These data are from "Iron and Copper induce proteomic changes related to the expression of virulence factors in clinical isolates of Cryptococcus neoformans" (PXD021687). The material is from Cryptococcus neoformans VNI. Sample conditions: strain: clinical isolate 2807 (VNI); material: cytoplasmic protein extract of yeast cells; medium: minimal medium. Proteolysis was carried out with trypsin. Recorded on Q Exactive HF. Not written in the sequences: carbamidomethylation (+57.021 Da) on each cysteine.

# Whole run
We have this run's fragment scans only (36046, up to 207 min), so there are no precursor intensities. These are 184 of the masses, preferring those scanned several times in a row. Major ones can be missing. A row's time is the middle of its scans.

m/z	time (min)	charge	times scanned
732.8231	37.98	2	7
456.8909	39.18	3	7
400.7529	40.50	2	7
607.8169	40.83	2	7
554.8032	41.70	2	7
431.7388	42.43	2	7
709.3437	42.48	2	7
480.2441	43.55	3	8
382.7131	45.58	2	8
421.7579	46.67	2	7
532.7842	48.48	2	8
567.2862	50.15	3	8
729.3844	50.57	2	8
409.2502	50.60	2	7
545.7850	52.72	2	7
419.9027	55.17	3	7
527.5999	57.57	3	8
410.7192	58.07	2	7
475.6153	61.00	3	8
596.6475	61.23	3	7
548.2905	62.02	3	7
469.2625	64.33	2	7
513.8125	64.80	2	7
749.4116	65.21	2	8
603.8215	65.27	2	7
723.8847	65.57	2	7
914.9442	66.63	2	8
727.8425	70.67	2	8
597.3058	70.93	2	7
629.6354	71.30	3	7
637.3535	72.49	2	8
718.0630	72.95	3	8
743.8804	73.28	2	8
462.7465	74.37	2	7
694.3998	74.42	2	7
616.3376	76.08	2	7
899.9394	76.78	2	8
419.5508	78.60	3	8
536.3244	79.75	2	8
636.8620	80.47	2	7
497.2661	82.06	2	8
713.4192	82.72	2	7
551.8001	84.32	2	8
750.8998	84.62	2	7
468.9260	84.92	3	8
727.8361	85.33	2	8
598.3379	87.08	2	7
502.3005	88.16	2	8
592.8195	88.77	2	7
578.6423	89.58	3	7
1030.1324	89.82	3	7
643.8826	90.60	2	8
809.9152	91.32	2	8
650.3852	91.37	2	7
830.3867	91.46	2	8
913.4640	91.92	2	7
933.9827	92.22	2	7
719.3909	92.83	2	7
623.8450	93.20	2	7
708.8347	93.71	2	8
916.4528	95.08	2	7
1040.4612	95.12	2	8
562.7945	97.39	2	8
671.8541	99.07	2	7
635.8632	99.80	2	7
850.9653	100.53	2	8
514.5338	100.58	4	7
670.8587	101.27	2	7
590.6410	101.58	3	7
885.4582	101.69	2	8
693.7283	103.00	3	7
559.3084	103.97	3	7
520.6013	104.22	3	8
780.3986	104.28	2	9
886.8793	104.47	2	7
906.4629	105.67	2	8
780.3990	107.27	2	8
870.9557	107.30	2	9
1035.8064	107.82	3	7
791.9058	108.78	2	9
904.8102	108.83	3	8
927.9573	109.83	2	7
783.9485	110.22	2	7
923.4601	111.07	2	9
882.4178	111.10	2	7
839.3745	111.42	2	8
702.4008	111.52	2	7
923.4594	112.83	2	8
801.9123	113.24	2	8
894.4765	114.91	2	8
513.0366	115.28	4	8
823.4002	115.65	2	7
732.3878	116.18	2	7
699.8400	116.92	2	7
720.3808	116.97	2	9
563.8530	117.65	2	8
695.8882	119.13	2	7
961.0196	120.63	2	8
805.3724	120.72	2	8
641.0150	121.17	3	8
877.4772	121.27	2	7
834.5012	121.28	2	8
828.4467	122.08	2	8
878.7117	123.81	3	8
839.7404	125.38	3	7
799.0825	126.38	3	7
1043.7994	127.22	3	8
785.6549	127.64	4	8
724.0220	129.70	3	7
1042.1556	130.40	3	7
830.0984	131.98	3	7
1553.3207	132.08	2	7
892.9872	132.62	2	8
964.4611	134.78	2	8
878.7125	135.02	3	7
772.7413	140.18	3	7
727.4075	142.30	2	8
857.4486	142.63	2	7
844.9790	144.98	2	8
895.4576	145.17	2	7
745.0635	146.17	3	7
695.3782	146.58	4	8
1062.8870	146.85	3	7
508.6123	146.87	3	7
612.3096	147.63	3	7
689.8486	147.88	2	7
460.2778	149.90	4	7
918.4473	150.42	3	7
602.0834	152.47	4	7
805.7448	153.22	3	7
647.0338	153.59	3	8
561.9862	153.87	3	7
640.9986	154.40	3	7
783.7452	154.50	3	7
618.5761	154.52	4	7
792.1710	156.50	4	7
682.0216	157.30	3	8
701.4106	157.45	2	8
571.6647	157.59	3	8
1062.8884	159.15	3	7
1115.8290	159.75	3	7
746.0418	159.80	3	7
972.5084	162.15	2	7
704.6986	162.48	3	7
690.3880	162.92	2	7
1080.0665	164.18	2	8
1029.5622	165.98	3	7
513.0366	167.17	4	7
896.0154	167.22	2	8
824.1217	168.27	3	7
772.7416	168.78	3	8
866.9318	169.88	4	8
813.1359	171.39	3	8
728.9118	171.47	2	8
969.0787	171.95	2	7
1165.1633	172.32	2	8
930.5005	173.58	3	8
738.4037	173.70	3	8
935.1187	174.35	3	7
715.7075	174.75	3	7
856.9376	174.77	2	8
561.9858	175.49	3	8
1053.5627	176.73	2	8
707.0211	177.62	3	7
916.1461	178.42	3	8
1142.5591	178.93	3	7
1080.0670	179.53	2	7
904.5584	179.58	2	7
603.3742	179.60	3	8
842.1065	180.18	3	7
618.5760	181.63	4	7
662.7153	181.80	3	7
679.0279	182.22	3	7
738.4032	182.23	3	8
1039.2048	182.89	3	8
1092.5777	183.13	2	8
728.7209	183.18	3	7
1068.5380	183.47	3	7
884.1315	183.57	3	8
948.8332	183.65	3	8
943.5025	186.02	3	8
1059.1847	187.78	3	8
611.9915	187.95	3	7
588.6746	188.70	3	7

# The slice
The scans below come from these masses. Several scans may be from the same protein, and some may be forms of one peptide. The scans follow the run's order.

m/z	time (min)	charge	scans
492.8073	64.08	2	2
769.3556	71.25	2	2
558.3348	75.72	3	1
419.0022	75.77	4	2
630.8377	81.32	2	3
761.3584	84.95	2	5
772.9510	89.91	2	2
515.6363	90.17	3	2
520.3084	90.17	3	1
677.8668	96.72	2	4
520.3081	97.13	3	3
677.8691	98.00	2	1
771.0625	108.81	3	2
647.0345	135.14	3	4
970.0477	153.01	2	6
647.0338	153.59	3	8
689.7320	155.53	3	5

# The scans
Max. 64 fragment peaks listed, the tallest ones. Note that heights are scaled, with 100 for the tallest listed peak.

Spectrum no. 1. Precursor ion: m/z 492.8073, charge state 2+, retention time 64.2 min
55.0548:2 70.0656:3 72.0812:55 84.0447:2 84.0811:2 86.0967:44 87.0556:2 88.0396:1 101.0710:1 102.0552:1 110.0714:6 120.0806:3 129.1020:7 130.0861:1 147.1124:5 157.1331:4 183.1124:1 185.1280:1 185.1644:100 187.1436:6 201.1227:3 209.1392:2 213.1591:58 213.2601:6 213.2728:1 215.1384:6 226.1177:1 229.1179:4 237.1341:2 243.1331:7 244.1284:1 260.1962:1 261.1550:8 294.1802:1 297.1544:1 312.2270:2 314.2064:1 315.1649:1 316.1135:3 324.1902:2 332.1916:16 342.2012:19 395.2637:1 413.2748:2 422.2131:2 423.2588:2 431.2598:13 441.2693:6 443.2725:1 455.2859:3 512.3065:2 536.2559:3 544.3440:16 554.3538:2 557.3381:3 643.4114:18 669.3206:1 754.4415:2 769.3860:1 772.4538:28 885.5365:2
Sequence: VLEVLVANK
Estimated probability: 0.99
Matched peaks: 72.0812 = imm V; 84.0447 = imm E-H2O; 84.0811 = imm K-NH3; 86.0967 = imm L/I; 87.0556 = imm N; 102.0552 = imm E; 129.1020 = y1-H2O+; 130.0861 = y1-NH3+; 147.1124 = y1+; 185.1644 = a2+; 201.1227 = int. EV-CO; 213.1591 = b2+; 215.1384 = int. LE-CO; 229.1179 = int. EV; 243.1331 = int. LE; 244.1284 = y2-NH3+; 261.1550 = y2+; 312.2270 = int. VLV; 314.2064 = a3+; 315.1649 = y3-NH3+; 324.1902 = b3-H2O+; 332.1916 = y3+; 342.2012 = b3+; 413.2748 = a4+; 423.2588 = b4-H2O+; 431.2598 = y4+; 441.2693 = b4+; 443.2725 = y8++; 455.2859 = int. LEVL; 544.3440 = y5+; 554.3538 = b5+; 643.4114 = y6+; 754.4415 = y7-H2O+; 772.4538 = y7+; 885.5365 = y8+

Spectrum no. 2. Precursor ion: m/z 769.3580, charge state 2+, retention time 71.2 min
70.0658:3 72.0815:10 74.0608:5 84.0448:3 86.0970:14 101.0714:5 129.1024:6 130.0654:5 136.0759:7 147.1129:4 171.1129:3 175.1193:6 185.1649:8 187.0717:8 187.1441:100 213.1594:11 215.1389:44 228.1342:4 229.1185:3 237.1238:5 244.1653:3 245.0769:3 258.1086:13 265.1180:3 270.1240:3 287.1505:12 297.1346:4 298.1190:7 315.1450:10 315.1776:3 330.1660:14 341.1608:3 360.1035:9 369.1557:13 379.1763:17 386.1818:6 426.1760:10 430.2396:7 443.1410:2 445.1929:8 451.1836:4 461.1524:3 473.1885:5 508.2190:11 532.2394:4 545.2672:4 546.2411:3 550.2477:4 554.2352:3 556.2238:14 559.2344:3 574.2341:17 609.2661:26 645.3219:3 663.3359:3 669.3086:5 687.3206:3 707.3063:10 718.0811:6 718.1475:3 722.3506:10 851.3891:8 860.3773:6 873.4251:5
Sequence: TIDDEIEITEGM[+15.9949]R
Estimated probability: 0.99
Matched peaks: 74.0608 = a1+; 84.0448 = imm E-H2O; 86.0970 = imm L/I; 175.1193 = y1+; 187.0717 = int. EG; 187.1441 = a2+; 215.1389 = b2+; 229.1185 = int. ID; 245.0769 = int. DE; 315.1776 = y3-CH4SO+; 330.1660 = b3+; 360.1035 = int. DDE; 379.1763 = y3+; 445.1929 = b4+; 473.1885 = int. IDDE; 508.2190 = y4+; 545.2672 = y5-CH4SO+; 546.2411 = a5+; 556.2238 = b5-H2O+; 574.2341 = b5+; 609.2661 = y5+; 669.3086 = b6-H2O+; 687.3206 = b6+; 722.3506 = y6+; 851.3891 = y7+
Likely interfering peptide: TYGEVIPCSVPGTR/2 at m/z 768.38, with 265.1180 = b2+; 430.2396 = y4+; 451.1836 = b4+; 550.2477 = b5+; 663.3359 = b6+; 873.4251 = y8+

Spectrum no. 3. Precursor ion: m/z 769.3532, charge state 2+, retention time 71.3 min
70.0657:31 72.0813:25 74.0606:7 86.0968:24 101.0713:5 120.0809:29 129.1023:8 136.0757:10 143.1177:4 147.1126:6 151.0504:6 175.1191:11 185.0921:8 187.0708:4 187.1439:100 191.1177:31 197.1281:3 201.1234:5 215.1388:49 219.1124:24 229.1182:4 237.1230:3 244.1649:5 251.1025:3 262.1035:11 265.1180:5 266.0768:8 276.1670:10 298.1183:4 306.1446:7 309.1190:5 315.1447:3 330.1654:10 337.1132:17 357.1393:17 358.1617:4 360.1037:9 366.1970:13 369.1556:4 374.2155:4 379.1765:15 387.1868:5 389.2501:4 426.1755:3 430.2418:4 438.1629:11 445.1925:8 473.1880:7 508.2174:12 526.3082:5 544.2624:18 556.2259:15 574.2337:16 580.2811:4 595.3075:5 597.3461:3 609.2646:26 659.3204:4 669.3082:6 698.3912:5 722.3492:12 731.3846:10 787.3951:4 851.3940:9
The same precursor as scan 2 and at about the same time. Shared peaks include that scan's b4+, b5+, y1+, y3+, y4+, y5+, y6+ and y7+.
Sequence: TIDDEIEITEGM[+15.9949]R
Estimated probability: 0.99
Matched peaks: 74.0606 = a1+; 86.0968 = imm L/I; 175.1191 = y1+; 187.0708 = int. EG; 187.1439 = a2+; 197.1281 = b2-H2O+; 201.1234 = int. ID-CO; 215.1388 = b2+; 229.1182 = int. ID; 330.1654 = b3+; 358.1617 = int. DEI; 360.1037 = int. DDE; 379.1765 = y3+; 445.1925 = b4+; 473.1880 = int. IDDE; 508.2174 = y4+; 556.2259 = b5-H2O+; 574.2337 = b5+; 609.2646 = y5+; 669.3082 = b6-H2O+; 722.3492 = y6+; 787.3951 = y7-CH4SO+; 851.3940 = y7+

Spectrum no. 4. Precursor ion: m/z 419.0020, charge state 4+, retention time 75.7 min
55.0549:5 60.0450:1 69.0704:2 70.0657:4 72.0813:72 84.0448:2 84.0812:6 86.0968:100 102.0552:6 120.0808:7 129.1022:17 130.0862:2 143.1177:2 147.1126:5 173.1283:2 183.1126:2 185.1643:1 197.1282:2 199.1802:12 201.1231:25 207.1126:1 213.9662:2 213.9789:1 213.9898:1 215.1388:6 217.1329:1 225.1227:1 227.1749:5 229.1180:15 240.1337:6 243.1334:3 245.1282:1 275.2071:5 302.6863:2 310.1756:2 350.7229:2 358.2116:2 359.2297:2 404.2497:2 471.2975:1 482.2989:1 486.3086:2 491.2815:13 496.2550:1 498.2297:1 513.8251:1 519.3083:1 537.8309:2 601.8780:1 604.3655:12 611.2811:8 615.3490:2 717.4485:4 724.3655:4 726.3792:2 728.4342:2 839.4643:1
Sequence: VELEKPFILLSEKK
Estimated probability: 0.99
Matched peaks: 60.0450 = imm S; 70.0657 = imm P; 72.0813 = imm V; 84.0448 = imm E-H2O; 84.0812 = imm K-NH3; 86.0968 = imm L/I; 102.0552 = imm E; 120.0808 = imm F; 129.1022 = y1-H2O+; 130.0862 = y1-NH3+; 147.1126 = y1+; 199.1802 = int. IL-CO; 201.1231 = a2+; 215.1388 = int. EL-CO; 217.1329 = int. PF-CO; 225.1227 = int. EL-H2O; 227.1749 = int. IL; 229.1180 = b2+; 243.1334 = int. EL; 245.1282 = int. PF; 275.2071 = y2+; 302.6863 = y5++; 358.2116 = int. PFI; 359.2297 = y6++; 404.2497 = y3+; 471.2975 = int. PFIL; 482.2989 = y12+++; 486.3086 = int. KPFI; 491.2815 = y4+; 537.8309 = y9++; 601.8780 = y10++; 604.3655 = y5+; 717.4485 = y6+

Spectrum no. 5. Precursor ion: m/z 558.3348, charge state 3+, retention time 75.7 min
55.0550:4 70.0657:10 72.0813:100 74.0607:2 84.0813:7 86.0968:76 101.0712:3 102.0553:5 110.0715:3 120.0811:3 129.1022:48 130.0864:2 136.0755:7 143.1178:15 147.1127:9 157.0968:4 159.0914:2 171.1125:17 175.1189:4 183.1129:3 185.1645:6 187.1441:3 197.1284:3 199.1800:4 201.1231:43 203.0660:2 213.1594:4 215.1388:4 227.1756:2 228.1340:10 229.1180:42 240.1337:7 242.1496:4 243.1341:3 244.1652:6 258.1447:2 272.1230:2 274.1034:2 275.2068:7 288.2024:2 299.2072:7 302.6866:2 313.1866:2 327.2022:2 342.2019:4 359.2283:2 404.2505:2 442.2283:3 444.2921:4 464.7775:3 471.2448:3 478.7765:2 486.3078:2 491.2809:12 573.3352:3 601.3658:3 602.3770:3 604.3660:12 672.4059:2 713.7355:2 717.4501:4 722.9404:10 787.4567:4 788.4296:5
Same neutral mass as scan 4, at another charge and at about the same time. Shared peaks include scan 4's y1+, y2+, y3+, y4+, y5+, y5++, y6+ and y6++.
Sequence: VELEKPFILLSEKK
Estimated probability: 0.99
Matched peaks: 70.0657 = imm P; 72.0813 = imm V; 74.0607 = y1++; 84.0813 = imm K-NH3; 86.0968 = imm L/I; 102.0553 = imm E; 120.0811 = imm F; 129.1022 = y1-H2O+; 130.0864 = y1-NH3+; 147.1127 = y1+; 199.1800 = int. IL-CO; 201.1231 = a2+; 215.1388 = int. EL-CO; 227.1756 = int. IL; 229.1180 = b2+; 240.1337 = int. EK-H2O; 243.1341 = int. EL; 258.1447 = int. EK; 275.2068 = y2+; 302.6866 = y5++; 342.2019 = b3+; 359.2283 = y6++; 404.2505 = y3+; 471.2448 = b4+; 478.7765 = b8++; 486.3078 = int. KPFI; 491.2809 = y4+; 604.3660 = y5+; 717.4501 = y6+; 722.9404 = y12++; 787.4567 = y13++

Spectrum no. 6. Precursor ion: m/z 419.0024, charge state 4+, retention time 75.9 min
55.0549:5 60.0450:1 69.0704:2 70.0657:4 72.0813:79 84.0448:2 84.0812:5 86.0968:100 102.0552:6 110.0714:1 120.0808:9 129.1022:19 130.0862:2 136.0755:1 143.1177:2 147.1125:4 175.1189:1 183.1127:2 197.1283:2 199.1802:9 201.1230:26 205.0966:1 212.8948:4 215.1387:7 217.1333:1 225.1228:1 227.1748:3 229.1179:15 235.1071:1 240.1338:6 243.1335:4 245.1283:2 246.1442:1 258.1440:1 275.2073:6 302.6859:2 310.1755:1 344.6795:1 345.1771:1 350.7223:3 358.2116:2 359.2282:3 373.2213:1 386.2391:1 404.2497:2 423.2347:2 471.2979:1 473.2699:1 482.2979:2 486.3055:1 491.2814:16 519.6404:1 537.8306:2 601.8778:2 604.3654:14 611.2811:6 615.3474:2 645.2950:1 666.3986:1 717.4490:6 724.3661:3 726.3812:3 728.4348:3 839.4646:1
Same precursor as scan 4 and at about the same time. Shared peaks include that scan's y4+, y5+, y5++, y6+, y6++, y9++, y10++ and y12+++.
Sequence: VELEKPFILLSEKK
Estimated probability: 0.99
Matched peaks: 60.0450 = imm S; 70.0657 = imm P; 72.0813 = imm V; 84.0448 = imm E-H2O; 84.0812 = imm K-NH3; 86.0968 = imm L/I; 102.0552 = imm E; 120.0808 = imm F; 129.1022 = y1-H2O+; 130.0862 = y1-NH3+; 147.1125 = y1+; 199.1802 = int. IL-CO; 201.1230 = a2+; 215.1387 = int. EL-CO; 217.1333 = int. PF-CO; 225.1228 = int. EL-H2O; 227.1748 = int. IL; 229.1179 = b2+; 240.1338 = int. EK-H2O; 243.1335 = int. EL; 245.1283 = int. PF; 246.1442 = y4++; 258.1440 = int. EK; 275.2073 = y2+; 302.6859 = y5++; 345.1771 = int. SEK; 358.2116 = int. PFI; 359.2282 = y6++; 373.2213 = int. KPF; 386.2391 = y3-H2O+; 404.2497 = y3+; 471.2979 = int. PFIL; 473.2699 = y4-H2O+; 482.2979 = y12+++; 486.3055 = int. KPFI; 491.2814 = y4+; 537.8306 = y9++; 601.8778 = y10++; 604.3654 = y5+; 666.3986 = y11++; 717.4490 = y6+

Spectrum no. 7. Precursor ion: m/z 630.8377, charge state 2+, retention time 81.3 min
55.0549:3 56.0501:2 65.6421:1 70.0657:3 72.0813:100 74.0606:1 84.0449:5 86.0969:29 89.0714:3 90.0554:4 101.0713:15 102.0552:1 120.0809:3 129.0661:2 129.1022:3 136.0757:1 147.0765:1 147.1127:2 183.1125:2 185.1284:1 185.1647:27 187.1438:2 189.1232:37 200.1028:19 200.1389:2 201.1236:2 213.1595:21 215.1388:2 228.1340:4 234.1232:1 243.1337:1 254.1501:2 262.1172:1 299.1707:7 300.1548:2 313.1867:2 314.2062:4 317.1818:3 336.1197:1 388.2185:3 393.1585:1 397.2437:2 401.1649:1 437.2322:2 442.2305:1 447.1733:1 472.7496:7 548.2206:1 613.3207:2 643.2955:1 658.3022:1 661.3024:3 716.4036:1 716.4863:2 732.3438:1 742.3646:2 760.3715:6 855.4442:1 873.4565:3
Sequence: VITTSEEIAQVA
Estimated probability: 0.99
Matched peaks: 72.0813 = imm V; 74.0606 = imm T; 84.0449 = imm E-H2O; 86.0969 = imm L/I; 90.0554 = y1+; 101.0713 = imm Q; 102.0552 = imm E; 185.1284 = int. IA; 185.1647 = a2+; 187.1438 = int. IT-CO; 189.1232 = y2+; 200.1028 = int. AQ; 200.1389 = int. QV-CO; 213.1595 = b2+; 215.1388 = int. IT; 228.1340 = int. QV; 243.1337 = int. EI; 299.1707 = y3-H2O+; 300.1548 = y3-NH3+; 313.1867 = int. IAQ; 314.2062 = b3+; 317.1818 = y3+; 388.2185 = y4+; 397.2437 = b4-H2O+; 442.2305 = int. EIAQ; 447.1733 = int. TSEE; 613.3207 = b6-H2O+; 742.3646 = b7-H2O+; 760.3715 = b7+; 855.4442 = b8-H2O+; 873.4565 = b8+

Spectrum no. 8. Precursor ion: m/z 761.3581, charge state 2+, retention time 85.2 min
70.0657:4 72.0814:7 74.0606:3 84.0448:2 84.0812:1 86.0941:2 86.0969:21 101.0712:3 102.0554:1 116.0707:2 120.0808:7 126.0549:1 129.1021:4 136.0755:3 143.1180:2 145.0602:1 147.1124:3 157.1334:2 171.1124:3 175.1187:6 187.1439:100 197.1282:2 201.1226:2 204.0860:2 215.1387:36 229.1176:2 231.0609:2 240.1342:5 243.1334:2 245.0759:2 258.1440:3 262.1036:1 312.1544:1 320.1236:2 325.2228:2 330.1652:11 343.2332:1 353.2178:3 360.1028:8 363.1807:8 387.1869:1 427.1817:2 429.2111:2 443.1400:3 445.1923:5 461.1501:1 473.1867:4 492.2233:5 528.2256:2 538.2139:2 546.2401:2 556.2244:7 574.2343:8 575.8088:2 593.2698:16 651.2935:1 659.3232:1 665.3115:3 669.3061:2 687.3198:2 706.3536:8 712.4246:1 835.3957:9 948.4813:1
Compared with scan 3, this peptide measures about 15.99 Da lighter. Recurring here: scan 3's b2+, b3+, b4+, b5+ and y1+. Moved by the same mass: scan 3's y3+ to 363.1807, y4+ to 492.2233, y5+ to 593.2698, y6+ to 706.3536, y7+ to 835.3957.
Sequence: TIDDEIEITEGMR
Estimated probability: 0.99
Matched peaks: 74.0606 = a1+; 84.0448 = imm E-H2O; 86.0969 = imm L/I; 102.0554 = imm E; 175.1187 = y1+; 187.1439 = a2+; 197.1282 = b2-H2O+; 201.1226 = int. ID-CO; 215.1387 = b2+; 229.1176 = int. ID; 231.0609 = int. DD; 243.1334 = int. EI; 245.0759 = int. DE; 312.1544 = b3-H2O+; 330.1652 = b3+; 360.1028 = int. DDE; 363.1807 = y3+; 427.1817 = b4-H2O+; 445.1923 = b4+; 473.1867 = int. IDDE; 492.2233 = y4+; 546.2401 = a5+; 556.2244 = b5-H2O+; 574.2343 = b5+; 593.2698 = y5+; 659.3232 = a6+; 669.3061 = b6-H2O+; 687.3198 = b6+; 706.3536 = y6+; 835.3957 = y7+; 948.4813 = y8+

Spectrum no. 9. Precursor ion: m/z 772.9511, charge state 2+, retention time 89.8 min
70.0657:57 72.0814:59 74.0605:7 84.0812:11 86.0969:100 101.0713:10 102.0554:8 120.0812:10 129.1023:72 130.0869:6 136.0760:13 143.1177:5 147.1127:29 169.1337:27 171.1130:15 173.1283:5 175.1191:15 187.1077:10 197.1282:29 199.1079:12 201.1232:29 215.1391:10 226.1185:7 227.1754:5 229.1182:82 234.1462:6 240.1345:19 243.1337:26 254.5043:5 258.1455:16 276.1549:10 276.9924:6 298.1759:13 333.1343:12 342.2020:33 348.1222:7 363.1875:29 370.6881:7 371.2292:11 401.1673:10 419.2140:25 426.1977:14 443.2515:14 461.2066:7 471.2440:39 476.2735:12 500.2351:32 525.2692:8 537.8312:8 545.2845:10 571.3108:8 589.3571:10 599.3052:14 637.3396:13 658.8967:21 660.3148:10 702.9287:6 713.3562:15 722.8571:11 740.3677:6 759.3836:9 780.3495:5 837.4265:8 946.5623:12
Compared with scan 4, the neutral mass is about 128.09 Da lighter. Shared peaks include that scan's b2+ and y1+. Shifted by that mass, divided by the ion's charge: that scan's y3+ to 276.1549 (y2+ here), y4+ to 363.1875 (y3+ here), y5+ to 476.2735 (y4+ here), y6+ to 589.3571 (y5+ here), y10++ to 537.8312 (y9++ here).
Sequence: VELEKPFILLSEK
Estimated probability: 0.99
Matched peaks: 70.0657 = imm P; 72.0814 = imm V; 84.0812 = imm K-NH3; 86.0969 = imm L/I; 102.0554 = imm E; 120.0812 = imm F; 129.1023 = y1-H2O+; 130.0869 = y1-NH3+; 147.1127 = y1+; 201.1232 = a2+; 215.1391 = int. EL-CO; 227.1754 = int. IL; 229.1182 = b2+; 243.1337 = int. EL; 258.1455 = y2-H2O+; 276.1549 = y2+; 342.2020 = b3+; 363.1875 = y3+; 371.2292 = int. LEK; 443.2515 = a4+; 471.2440 = b4+; 476.2735 = y4+; 537.8312 = y9++; 589.3571 = y5+; 658.8967 = y11++; 946.5623 = y8+

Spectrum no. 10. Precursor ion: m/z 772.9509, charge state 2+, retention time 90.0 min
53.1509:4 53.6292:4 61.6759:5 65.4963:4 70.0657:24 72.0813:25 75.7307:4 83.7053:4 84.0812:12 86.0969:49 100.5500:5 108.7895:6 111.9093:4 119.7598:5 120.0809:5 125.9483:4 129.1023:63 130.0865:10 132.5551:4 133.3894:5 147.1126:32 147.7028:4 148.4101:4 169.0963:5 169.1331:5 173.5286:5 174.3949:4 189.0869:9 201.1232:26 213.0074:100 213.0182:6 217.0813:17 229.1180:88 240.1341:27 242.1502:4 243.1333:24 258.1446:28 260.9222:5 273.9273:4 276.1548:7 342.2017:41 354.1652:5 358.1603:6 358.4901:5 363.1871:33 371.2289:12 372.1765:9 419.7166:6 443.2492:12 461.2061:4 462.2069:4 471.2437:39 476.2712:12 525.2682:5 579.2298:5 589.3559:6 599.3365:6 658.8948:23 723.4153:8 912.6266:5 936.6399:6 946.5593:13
The same precursor as scan 9 and at about the same time. Shared peaks include that scan's b4+, y1+, y2+, y3+, y4+, y5+, y8+ and y11++.
Sequence: VELEKPFILLSEK
Estimated probability: 0.99
Matched peaks: 70.0657 = imm P; 72.0813 = imm V; 84.0812 = imm K-NH3; 86.0969 = imm L/I; 120.0809 = imm F; 129.1023 = y1-H2O+; 130.0865 = y1-NH3+; 147.1126 = y1+; 189.0869 = int. SE-CO; 201.1232 = a2+; 217.0813 = int. SE; 229.1180 = b2+; 243.1333 = int. EL; 258.1446 = y2-H2O+; 276.1548 = y2+; 342.2017 = b3+; 354.1652 = int. ELE-H2O; 363.1871 = y3+; 371.2289 = int. LEK; 372.1765 = int. ELE; 443.2492 = a4+; 471.2437 = b4+; 476.2712 = y4+; 589.3559 = y5+; 599.3365 = b5+; 658.8948 = y11++; 723.4153 = y12++; 946.5593 = y8+

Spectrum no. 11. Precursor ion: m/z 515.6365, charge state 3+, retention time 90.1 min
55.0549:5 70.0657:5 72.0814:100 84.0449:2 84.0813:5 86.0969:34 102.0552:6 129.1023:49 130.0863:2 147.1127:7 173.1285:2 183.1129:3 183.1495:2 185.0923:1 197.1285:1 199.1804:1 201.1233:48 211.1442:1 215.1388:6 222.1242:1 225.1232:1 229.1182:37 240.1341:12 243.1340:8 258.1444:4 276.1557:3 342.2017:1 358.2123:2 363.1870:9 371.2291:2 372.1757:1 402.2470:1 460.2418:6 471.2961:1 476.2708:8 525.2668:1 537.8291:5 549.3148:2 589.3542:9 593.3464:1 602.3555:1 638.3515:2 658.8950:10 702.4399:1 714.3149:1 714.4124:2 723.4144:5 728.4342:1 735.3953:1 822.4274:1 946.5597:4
Same neutral mass as scan 9, at another charge and at about the same time. Recurring here: scan 9's y1+, y2+, y3+, y4+, y5+, y8+, y9++ and y11++.
Sequence: VELEKPFILLSEK
Estimated probability: 0.99
Matched peaks: 70.0657 = imm P; 72.0814 = imm V; 84.0449 = imm E-H2O; 84.0813 = imm K-NH3; 86.0969 = imm L/I; 102.0552 = imm E; 129.1023 = y1-H2O+; 130.0863 = y1-NH3+; 147.1127 = y1+; 201.1233 = a2+; 215.1388 = int. EL-CO; 225.1232 = int. EL-H2O; 229.1182 = b2+; 243.1340 = int. EL; 258.1444 = y2-H2O+; 276.1557 = y2+; 342.2017 = b3+; 358.2123 = int. PFI; 363.1870 = y3+; 371.2291 = int. LEK; 372.1757 = int. ELE; 471.2961 = int. PFIL; 476.2708 = y4+; 537.8291 = y9++; 589.3542 = y5+; 593.3464 = y10-H2O++; 602.3555 = y10++; 658.8950 = y11++; 702.4399 = y6+; 714.4124 = y12-H2O++; 723.4144 = y12++; 946.5597 = y8+

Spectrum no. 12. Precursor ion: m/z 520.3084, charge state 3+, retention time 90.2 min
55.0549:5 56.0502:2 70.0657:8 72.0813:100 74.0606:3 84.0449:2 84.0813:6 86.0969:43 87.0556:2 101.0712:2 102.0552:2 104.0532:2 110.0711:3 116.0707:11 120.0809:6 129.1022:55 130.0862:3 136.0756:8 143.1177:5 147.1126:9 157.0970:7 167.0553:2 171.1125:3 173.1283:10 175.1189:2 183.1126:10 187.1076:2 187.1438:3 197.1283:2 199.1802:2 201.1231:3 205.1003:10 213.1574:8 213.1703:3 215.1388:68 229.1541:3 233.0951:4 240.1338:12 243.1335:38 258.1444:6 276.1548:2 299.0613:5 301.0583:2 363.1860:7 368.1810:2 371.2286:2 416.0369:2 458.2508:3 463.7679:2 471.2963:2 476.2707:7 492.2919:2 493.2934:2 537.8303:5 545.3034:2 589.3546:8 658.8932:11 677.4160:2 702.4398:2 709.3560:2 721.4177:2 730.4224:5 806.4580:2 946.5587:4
Compared with scan 11, this peptide measures about 14.02 Da heavier. The peaks in common include scan 11's y2+, y3+, y4+, y5+, y6+, y8+, y9++ and y11++. Shifted by that mass, divided by the ion's charge: that scan's b2+ to 243.1335, y12++ to 730.4224.
Sequence: VE[+14.0157]LEKPFILLSEK
Estimated probability: 0.90
Matched peaks: 70.0657 = imm P; 72.0813 = imm V; 74.0606 = y1++; 84.0449 = imm E-H2O; 84.0813 = imm K-NH3; 86.0969 = imm L/I; 102.0552 = imm E; 120.0809 = imm F; 129.1022 = y1-H2O+; 130.0862 = y1-NH3+; 147.1126 = y1+; 173.1283 = int. LS-CO; 183.1126 = int. LS-H2O; 201.1231 = int. LS; 215.1388 = a2+; 243.1335 = b2+; 258.1444 = y2-H2O+; 276.1548 = y2+; 363.1860 = y3+; 371.2286 = int. LEK; 471.2963 = int. PFIL; 476.2707 = y4+; 537.8303 = y9++; 589.3546 = y5+; 658.8932 = y11++; 702.4398 = y6+; 721.4177 = y12-H2O++; 730.4224 = y12++; 946.5587 = y8+

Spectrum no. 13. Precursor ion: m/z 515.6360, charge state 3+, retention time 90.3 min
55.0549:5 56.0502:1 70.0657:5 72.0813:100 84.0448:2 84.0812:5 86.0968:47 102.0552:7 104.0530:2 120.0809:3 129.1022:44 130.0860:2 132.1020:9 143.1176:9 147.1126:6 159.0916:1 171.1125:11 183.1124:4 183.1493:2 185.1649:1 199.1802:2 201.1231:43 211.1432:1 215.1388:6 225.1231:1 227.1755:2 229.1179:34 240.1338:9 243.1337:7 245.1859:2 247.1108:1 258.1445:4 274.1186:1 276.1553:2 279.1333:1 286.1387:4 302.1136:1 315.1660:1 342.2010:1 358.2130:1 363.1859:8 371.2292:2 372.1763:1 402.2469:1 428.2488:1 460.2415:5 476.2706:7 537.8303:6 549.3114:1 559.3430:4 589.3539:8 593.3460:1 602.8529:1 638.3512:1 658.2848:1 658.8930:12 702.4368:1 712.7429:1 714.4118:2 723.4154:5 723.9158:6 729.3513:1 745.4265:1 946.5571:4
Same neutral mass as scan 10, at another charge and at about the same time. The peaks in common include that scan's y1+, y2+, y3+, y4+, y5+, y8+, y11++ and y12++.
Sequence: VELEKPFILLSEK
Estimated probability: 0.99
Matched peaks: 70.0657 = imm P; 72.0813 = imm V; 84.0448 = imm E-H2O; 84.0812 = imm K-NH3; 86.0968 = imm L/I; 102.0552 = imm E; 120.0809 = imm F; 129.1022 = y1-H2O+; 130.0860 = y1-NH3+; 147.1126 = y1+; 199.1802 = int. IL-CO; 201.1231 = a2+; 215.1388 = int. EL-CO; 225.1231 = int. EL-H2O; 227.1755 = int. IL; 229.1179 = b2+; 243.1337 = int. EL; 258.1445 = y2-H2O+; 276.1553 = y2+; 342.2010 = b3+; 358.2130 = int. PFI; 363.1859 = y3+; 371.2292 = int. LEK; 372.1763 = int. ELE; 476.2706 = y4+; 537.8303 = y9++; 589.3539 = y5+; 593.3460 = y10-H2O++; 658.8930 = y11++; 702.4368 = y6+; 714.4118 = y12-H2O++; 723.4154 = y12++; 723.9158 = y12++ isotope; 946.5571 = y8+

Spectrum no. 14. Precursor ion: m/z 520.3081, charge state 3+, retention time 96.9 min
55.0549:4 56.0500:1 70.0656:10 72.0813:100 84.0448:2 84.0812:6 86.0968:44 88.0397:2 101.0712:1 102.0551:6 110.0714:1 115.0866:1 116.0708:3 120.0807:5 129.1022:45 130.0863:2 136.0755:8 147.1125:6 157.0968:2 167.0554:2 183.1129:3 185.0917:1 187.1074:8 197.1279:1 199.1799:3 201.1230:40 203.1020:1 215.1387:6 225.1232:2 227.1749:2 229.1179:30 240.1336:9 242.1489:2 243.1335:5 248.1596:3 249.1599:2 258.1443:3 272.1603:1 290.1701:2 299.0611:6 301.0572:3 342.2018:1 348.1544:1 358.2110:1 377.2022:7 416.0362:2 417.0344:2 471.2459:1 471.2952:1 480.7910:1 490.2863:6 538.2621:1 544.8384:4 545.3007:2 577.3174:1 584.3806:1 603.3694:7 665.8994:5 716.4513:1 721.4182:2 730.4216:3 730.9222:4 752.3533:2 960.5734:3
Against scan 11, the neutral mass is about 14.01 Da heavier. Recurring here: scan 11's b2+, b3+ and y1+. Shifted by that mass: scan 11's y2+ to 290.1701, y3+ to 377.2022, y4+ to 490.2863, y5+ to 603.3694, y6+ to 716.4513.
Sequence: VELEKPFILLSE[+14.0157]K
Estimated probability: 0.90
Matched peaks: 70.0656 = imm P; 72.0813 = imm V; 84.0448 = imm E-H2O; 84.0812 = imm K-NH3; 86.0968 = imm L/I; 102.0551 = imm E; 120.0807 = imm F; 129.1022 = y1-H2O+; 130.0863 = y1-NH3+; 147.1125 = y1+; 199.1799 = int. IL-CO; 201.1230 = a2+; 215.1387 = int. EL-CO; 225.1232 = int. EL-H2O; 227.1749 = int. IL; 229.1179 = b2+; 240.1336 = int. EK-H2O; 243.1335 = int. EL; 258.1443 = int. EK; 272.1603 = y2-H2O+; 290.1701 = y2+; 342.2018 = b3+; 358.2110 = int. PFI; 377.2022 = y3+; 471.2459 = b4+; 471.2952 = int. PFIL; 480.7910 = y8++; 490.2863 = y4+; 544.8384 = y9++; 584.3806 = int. PFILL; 603.3694 = y5+; 665.8994 = y11++; 716.4513 = y6+; 721.4182 = y12-H2O++; 730.4216 = y12++; 730.9222 = y12++ isotope; 960.5734 = y8+

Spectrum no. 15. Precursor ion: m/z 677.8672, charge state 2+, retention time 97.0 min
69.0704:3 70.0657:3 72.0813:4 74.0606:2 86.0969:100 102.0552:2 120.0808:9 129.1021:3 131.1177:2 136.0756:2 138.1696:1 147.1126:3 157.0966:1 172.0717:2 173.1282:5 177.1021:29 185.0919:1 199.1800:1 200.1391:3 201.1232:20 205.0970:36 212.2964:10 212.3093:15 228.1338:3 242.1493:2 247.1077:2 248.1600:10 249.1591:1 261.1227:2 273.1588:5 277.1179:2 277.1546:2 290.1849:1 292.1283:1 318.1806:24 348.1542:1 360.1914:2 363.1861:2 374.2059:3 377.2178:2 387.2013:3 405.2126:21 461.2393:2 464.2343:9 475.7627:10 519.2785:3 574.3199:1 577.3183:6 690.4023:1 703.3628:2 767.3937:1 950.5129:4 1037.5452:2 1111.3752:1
Sequence: GFISPYLITDTK
Estimated probability: 0.99
Matched peaks: 70.0657 = imm P; 74.0606 = imm T; 86.0969 = imm L/I; 120.0808 = imm F; 129.1021 = y1-H2O+; 136.0756 = imm Y; 147.1126 = y1+; 157.0966 = int. SP-CO; 173.1282 = int. IS-CO; 177.1021 = a2+; 185.0919 = int. SP; 201.1232 = int. IS; 205.0970 = b2+; 248.1600 = y2+; 249.1591 = int. YL-CO; 261.1227 = int. PY; 277.1546 = int. YL; 290.1849 = a3+; 318.1806 = b3+; 348.1542 = int. SPY; 363.1861 = y3+; 374.2059 = int. PYL; 377.2178 = a4+; 387.2013 = b4-H2O+; 405.2126 = b4+; 461.2393 = int. ISPY; 464.2343 = y4+; 475.7627 = y8++; 519.2785 = y9++; 577.3183 = y5+; 690.4023 = y6+; 703.3628 = int. PYLITD; 950.5129 = y8+; 1037.5452 = y9+

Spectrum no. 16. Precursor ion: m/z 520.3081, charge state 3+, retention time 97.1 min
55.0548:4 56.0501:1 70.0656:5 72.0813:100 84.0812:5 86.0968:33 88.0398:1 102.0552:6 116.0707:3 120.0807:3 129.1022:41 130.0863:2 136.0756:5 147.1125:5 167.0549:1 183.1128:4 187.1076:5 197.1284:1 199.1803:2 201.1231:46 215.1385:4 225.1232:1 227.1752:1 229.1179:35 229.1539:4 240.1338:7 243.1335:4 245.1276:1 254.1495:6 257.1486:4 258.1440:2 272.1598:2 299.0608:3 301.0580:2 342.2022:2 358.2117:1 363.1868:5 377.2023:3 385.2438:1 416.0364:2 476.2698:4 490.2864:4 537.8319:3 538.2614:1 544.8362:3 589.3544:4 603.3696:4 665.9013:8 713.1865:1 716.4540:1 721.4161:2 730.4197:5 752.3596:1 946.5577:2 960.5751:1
Same precursor as scan 14 and at about the same time. The peaks in common include scan 14's y3+, y4+, y5+, y6+, y8+, y9++, y11++ and y12++.
Sequence: VELEKPFILLSE[+14.0157]K
Estimated probability: 0.75
Also possible: VELE[+14.0157]KPFILLSEK, 0.05
Too few site-determining ions to place the modification firmly.
Matched peaks under the best match: 70.0656 = imm P; 72.0813 = imm V; 84.0812 = imm K-NH3; 86.0968 = imm L/I; 102.0552 = imm E; 120.0807 = imm F; 129.1022 = y1-H2O+; 130.0863 = y1-NH3+; 147.1125 = y1+; 199.1803 = int. IL-CO; 201.1231 = a2+; 215.1385 = int. EL-CO; 225.1232 = int. EL-H2O; 227.1752 = int. IL; 229.1179 = b2+; 240.1338 = int. EK-H2O; 243.1335 = int. EL; 245.1276 = int. PF; 258.1440 = int. EK; 272.1598 = y2-H2O+; 342.2022 = b3+; 358.2117 = int. PFI; 377.2023 = y3+; 490.2864 = y4+; 544.8362 = y9++; 603.3696 = y5+; 665.9013 = y11++; 716.4540 = y6+; 721.4161 = y12-H2O++; 730.4197 = y12++; 960.5751 = y8+

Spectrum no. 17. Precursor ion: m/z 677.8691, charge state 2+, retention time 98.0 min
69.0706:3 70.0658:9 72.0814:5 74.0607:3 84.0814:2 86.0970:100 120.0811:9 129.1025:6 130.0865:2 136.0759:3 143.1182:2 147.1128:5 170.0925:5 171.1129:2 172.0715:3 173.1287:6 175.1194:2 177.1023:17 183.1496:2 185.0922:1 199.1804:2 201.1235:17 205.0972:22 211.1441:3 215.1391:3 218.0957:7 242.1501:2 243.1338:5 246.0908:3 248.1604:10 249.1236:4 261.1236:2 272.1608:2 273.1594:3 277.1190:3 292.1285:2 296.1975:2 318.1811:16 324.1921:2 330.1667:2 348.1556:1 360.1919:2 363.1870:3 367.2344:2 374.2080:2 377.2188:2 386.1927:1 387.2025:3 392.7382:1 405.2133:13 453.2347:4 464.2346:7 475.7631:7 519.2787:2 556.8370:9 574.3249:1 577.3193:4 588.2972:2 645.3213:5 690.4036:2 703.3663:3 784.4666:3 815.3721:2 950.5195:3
The same precursor as scan 15. Shared peaks include scan 15's y2+, y3+, y4+, y5+, y6+, y8+, y8++ and y9++.
Sequence: GFISPYLITDTK
Estimated probability: 0.99
Matched peaks: 70.0658 = imm P; 74.0607 = imm T; 84.0814 = imm K-NH3; 86.0970 = imm L/I; 120.0811 = imm F; 129.1025 = y1-H2O+; 130.0865 = y1-NH3+; 136.0759 = imm Y; 147.1128 = y1+; 173.1287 = int. IS-CO; 177.1023 = a2+; 185.0922 = int. SP; 201.1235 = int. IS; 205.0972 = b2+; 215.1391 = int. IT; 248.1604 = y2+; 261.1236 = int. PY; 318.1811 = b3+; 330.1667 = int. ITD; 348.1556 = int. SPY; 363.1870 = y3+; 374.2080 = int. PYL; 377.2188 = a4+; 387.2025 = b4-H2O+; 405.2133 = b4+; 464.2346 = y4+; 475.7631 = y8++; 519.2787 = y9++; 577.3193 = y5+; 690.4036 = y6+; 703.3663 = int. PYLITD; 950.5195 = y8+

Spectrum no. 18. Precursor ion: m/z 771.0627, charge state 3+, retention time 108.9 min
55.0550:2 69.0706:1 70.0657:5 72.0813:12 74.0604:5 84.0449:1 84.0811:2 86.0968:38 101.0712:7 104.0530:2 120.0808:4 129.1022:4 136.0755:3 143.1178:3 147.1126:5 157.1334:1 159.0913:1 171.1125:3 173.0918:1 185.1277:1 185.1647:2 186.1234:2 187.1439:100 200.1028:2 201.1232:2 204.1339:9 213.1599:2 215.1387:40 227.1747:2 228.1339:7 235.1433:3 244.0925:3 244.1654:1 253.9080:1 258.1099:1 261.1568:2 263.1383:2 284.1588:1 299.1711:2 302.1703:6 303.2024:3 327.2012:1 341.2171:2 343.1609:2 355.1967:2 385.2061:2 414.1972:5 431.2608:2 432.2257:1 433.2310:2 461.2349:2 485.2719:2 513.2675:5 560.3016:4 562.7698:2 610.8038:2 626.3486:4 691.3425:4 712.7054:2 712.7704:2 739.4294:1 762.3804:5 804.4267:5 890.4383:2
Sequence: TISANGDTHVGAIIAQAMEQVGK
Estimated probability: 0.99
Matched peaks: 72.0813 = imm V; 74.0604 = y1++; 84.0449 = imm E-H2O; 84.0811 = imm K-NH3; 86.0968 = imm L/I; 101.0712 = imm Q; 104.0530 = imm M; 129.1022 = y1-H2O+; 147.1126 = y1+; 157.1334 = int. AI-CO; 185.1277 = int. AI; 186.1234 = y2-H2O+; 187.1439 = a2+; 200.1028 = int. AQ; 201.1232 = int. IS; 204.1339 = y2+; 215.1387 = b2+; 227.1747 = int. II; 228.1339 = int. QV; 258.1099 = int. EQ; 284.1588 = b3-H2O+; 302.1703 = b3+; 303.2024 = y3+; 341.2171 = int. VGAI; 355.1967 = b4-H2O+; 414.1972 = int. EQVG; 431.2608 = y4+; 560.3016 = y5+; 562.7698 = b12++; 610.8038 = b13-NH3++; 691.3425 = y6+; 762.3804 = y7+; 890.4383 = y8+

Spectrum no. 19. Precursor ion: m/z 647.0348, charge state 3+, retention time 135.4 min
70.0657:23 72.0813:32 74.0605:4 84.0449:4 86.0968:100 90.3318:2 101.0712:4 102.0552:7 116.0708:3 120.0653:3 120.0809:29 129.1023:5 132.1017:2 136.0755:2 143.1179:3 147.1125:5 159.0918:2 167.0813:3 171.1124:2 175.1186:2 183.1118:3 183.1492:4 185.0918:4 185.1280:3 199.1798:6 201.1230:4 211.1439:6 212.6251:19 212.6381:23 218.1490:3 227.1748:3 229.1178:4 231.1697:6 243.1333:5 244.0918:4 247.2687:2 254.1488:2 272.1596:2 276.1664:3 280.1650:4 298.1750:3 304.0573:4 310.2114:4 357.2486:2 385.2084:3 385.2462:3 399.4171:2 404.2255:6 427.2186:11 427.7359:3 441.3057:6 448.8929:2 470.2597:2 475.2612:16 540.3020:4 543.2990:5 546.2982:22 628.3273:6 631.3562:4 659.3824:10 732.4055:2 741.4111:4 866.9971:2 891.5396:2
Sequence: ISALQDILPSLEIAAQTR
Estimated probability: 0.99
Matched peaks: 70.0657 = imm P; 74.0605 = imm T; 84.0449 = imm E-H2O; 86.0968 = imm L/I; 101.0712 = imm Q; 102.0552 = imm E; 167.0813 = int. PS-H2O; 175.1186 = y1+; 183.1118 = b2-H2O+; 183.1492 = int. LP-CO; 185.0918 = int. PS; 185.1280 = int. AL; 199.1798 = int. IL-CO; 201.1230 = b2+; 211.1439 = int. LP; 227.1748 = int. IL; 229.1178 = int. DI; 243.1333 = int. LE; 244.0918 = int. QD; 254.1488 = b3-H2O+; 272.1596 = b3+; 276.1664 = y2+; 280.1650 = int. LPS-H2O; 298.1750 = int. LPS; 357.2486 = a4+; 385.2084 = int. EIAA; 385.2462 = b4+; 404.2255 = y3+; 427.2186 = int. PSLE; 470.2597 = int. LQDI; 475.2612 = y4+; 540.3020 = int. PSLEI; 543.2990 = y10++; 546.2982 = y5+; 628.3273 = b6+; 659.3824 = y6+; 741.4111 = b7+

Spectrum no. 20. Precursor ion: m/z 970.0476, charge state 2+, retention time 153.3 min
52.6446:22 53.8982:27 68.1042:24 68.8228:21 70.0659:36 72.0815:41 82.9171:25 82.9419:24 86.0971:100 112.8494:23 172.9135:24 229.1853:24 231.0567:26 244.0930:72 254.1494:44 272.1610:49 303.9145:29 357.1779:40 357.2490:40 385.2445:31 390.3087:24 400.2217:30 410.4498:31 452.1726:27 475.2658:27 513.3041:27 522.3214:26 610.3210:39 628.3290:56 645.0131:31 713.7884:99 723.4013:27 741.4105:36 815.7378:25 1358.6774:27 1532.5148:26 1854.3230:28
Same neutral mass as scan 19, in a different charge state, but 18 min later. The peaks in common include that scan's b3+, b4+, b6+, b7+ and y4+.
Sequence: ISALQDILPSLEIAAQTR
Estimated probability: 0.90
Matched peaks: 70.0659 = imm P; 86.0971 = imm L/I; 254.1494 = b3-H2O+; 272.1610 = b3+; 357.1779 = int. LQD; 357.2490 = a4+; 385.2445 = b4+; 400.2217 = int. SALQ; 475.2658 = y4+; 513.3041 = b5+; 610.3210 = b6-H2O+; 628.3290 = b6+; 723.4013 = b7-H2O+; 741.4105 = b7+

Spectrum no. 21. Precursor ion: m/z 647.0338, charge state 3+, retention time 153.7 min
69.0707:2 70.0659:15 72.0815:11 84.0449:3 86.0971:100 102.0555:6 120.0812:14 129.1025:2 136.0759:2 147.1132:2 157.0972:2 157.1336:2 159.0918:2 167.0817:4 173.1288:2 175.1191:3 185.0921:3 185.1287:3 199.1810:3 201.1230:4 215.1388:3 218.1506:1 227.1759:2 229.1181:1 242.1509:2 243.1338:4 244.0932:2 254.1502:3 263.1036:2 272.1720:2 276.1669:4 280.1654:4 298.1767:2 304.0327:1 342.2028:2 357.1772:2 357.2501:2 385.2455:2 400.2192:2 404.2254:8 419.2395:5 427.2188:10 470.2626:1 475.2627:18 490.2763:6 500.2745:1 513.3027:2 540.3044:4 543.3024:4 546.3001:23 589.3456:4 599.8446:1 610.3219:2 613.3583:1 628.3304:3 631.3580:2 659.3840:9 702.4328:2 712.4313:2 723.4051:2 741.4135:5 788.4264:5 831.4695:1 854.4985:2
Same neutral mass as scan 20, in a different charge state and at about the same time. Shared peaks include scan 20's b4+, b5+, b6+, b7+ and y4+.
Sequence: ISALQDILPSLEIAAQTR
Estimated probability: 0.99
Matched peaks: 70.0659 = imm P; 84.0449 = imm E-H2O; 86.0971 = imm L/I; 102.0555 = imm E; 157.0972 = int. PS-CO; 157.1336 = int. AL-CO; 167.0817 = int. PS-H2O; 173.1288 = a2+; 175.1191 = y1+; 185.0921 = int. PS; 185.1287 = int. AL; 199.1810 = int. IL-CO; 201.1230 = b2+; 215.1388 = int. LE-CO; 227.1759 = int. IL; 229.1181 = int. DI; 242.1509 = int. LQ; 243.1338 = int. LE; 244.0932 = int. QD; 254.1502 = b3-H2O+; 276.1669 = y2+; 280.1654 = int. LPS-H2O; 298.1767 = int. LPS; 342.2028 = int. DIL; 357.1772 = int. LQD; 357.2501 = a4+; 385.2455 = b4+; 400.2192 = int. SALQ; 404.2254 = y3+; 427.2188 = int. PSLE; 470.2626 = int. LQDI; 475.2627 = y4+; 513.3027 = b5+; 540.3044 = int. PSLEI; 543.3024 = y10++; 546.3001 = y5+; 599.8446 = y11++; 610.3219 = b6-H2O+; 628.3304 = b6+; 659.3840 = y6+; 723.4051 = b7-H2O+; 741.4135 = b7+; 788.4264 = y7+; 854.4985 = b8+

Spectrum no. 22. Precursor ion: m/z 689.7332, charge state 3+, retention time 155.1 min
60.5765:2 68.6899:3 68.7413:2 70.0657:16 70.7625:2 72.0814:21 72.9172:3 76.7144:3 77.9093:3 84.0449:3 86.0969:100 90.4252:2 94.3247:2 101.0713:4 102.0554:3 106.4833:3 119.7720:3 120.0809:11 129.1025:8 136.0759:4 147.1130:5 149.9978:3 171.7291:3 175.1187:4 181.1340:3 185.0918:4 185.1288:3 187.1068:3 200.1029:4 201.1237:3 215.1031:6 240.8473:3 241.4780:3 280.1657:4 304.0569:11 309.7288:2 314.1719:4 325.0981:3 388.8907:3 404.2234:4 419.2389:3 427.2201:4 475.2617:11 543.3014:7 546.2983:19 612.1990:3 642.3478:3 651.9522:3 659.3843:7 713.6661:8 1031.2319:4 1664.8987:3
Compared with scan 19, the neutral mass is about 128.10 Da heavier. Recurring here: scan 19's y1+, y3+, y4+, y5+, y6+ and y10++.
Sequence: KISALQDILPSLEIAAQTR
Estimated probability: 0.90
Matched peaks: 70.0657 = imm P; 84.0449 = imm E-H2O; 86.0969 = imm L/I; 101.0713 = imm Q; 102.0554 = imm E; 175.1187 = y1+; 185.0918 = int. PS; 185.1288 = int. AL; 200.1029 = int. AQ; 201.1237 = int. IS; 314.1719 = int. EIA; 404.2234 = y3+; 427.2201 = int. PSLE; 475.2617 = y4+; 543.3014 = y10++; 546.2983 = y5+; 659.3843 = y6+

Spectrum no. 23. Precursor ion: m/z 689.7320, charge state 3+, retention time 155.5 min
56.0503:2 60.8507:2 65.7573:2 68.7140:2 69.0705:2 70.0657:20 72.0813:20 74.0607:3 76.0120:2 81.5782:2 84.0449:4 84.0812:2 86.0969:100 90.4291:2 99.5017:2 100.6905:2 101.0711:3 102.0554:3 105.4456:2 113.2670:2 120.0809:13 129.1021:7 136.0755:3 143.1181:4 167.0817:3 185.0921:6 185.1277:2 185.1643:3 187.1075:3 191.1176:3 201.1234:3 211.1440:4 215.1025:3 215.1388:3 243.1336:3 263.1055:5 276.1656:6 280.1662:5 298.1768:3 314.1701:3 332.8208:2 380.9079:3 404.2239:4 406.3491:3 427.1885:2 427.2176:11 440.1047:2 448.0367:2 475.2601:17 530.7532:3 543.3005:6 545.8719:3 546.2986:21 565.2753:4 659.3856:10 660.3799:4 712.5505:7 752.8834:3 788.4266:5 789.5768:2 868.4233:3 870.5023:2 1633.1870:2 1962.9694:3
Same precursor as scan 22 and at about the same time. Recurring here: that scan's y3+, y4+, y5+, y6+ and y10++.
Sequence: KISALQDILPSLEIAAQTR
Estimated probability: 0.90
Matched peaks: 70.0657 = imm P; 74.0607 = imm T; 84.0449 = imm E-H2O; 84.0812 = imm K-NH3; 86.0969 = imm L/I; 101.0711 = imm Q; 102.0554 = imm E; 167.0817 = int. PS-H2O; 185.0921 = int. PS; 185.1277 = int. AL; 201.1234 = int. IS; 211.1440 = int. LP; 215.1388 = int. LE-CO; 243.1336 = int. LE; 276.1656 = y2+; 280.1662 = int. LPS-H2O; 298.1768 = int. LPS; 314.1701 = int. EIA; 404.2239 = y3+; 427.2176 = int. PSLE; 475.2601 = y4+; 543.3005 = y10++; 546.2986 = y5+; 659.3856 = y6+; 788.4266 = y7+

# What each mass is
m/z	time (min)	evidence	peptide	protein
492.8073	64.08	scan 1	VLEVLVANK	Hsp60-like protein (J9VJ21)
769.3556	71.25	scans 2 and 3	TIDDEIEITEGM[+15.9949]R	Hsp60-like protein (J9VJ21)
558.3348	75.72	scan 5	VELEKPFILLSEKK	Hsp60-like protein (J9VJ21)
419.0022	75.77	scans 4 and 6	VELEKPFILLSEKK	Hsp60-like protein (J9VJ21)
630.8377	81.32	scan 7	VITTSEEIAQVA	Hsp60-like protein (J9VJ21)
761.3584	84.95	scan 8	TIDDEIEITEGMR	Hsp60-like protein (J9VJ21)
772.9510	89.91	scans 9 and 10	VELEKPFILLSEK	Hsp60-like protein (J9VJ21)
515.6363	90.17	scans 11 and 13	VELEKPFILLSEK	Hsp60-like protein (J9VJ21)
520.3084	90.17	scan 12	VE[+14.0157]LEKPFILLSEK	Hsp60-like protein (J9VJ21)
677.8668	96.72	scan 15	GFISPYLITDTK	Hsp60-like protein (J9VJ21)
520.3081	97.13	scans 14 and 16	VELEKPFILLSE[+14.0157]K	Hsp60-like protein (J9VJ21)
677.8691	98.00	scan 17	GFISPYLITDTK	Hsp60-like protein (J9VJ21)
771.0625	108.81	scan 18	TISANGDTHVGAIIAQAMEQVGK	Hsp60-like protein (J9VJ21)
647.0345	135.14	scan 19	ISALQDILPSLEIAAQTR	Hsp60-like protein (J9VJ21)
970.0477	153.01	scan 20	ISALQDILPSLEIAAQTR	Hsp60-like protein (J9VJ21)
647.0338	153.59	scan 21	ISALQDILPSLEIAAQTR	Hsp60-like protein (J9VJ21)
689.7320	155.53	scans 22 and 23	KISALQDILPSLEIAAQTR	Hsp60-like protein (J9VJ21)

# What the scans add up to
- Scans 1, 2, 3, 4, 5, 6, 7, 8, 9, 10, 11, 12, 13, 14, 15, 17, 18, 19, 20, 21, 22 and 23: 9 peptides of Hsp60-like protein (CNAG_03891, J9VJ21). These scans cover residues 153-161, 163-197, 208-220, 224-235 and 239-270 of its 581 residues. Scan 16 may belong here too.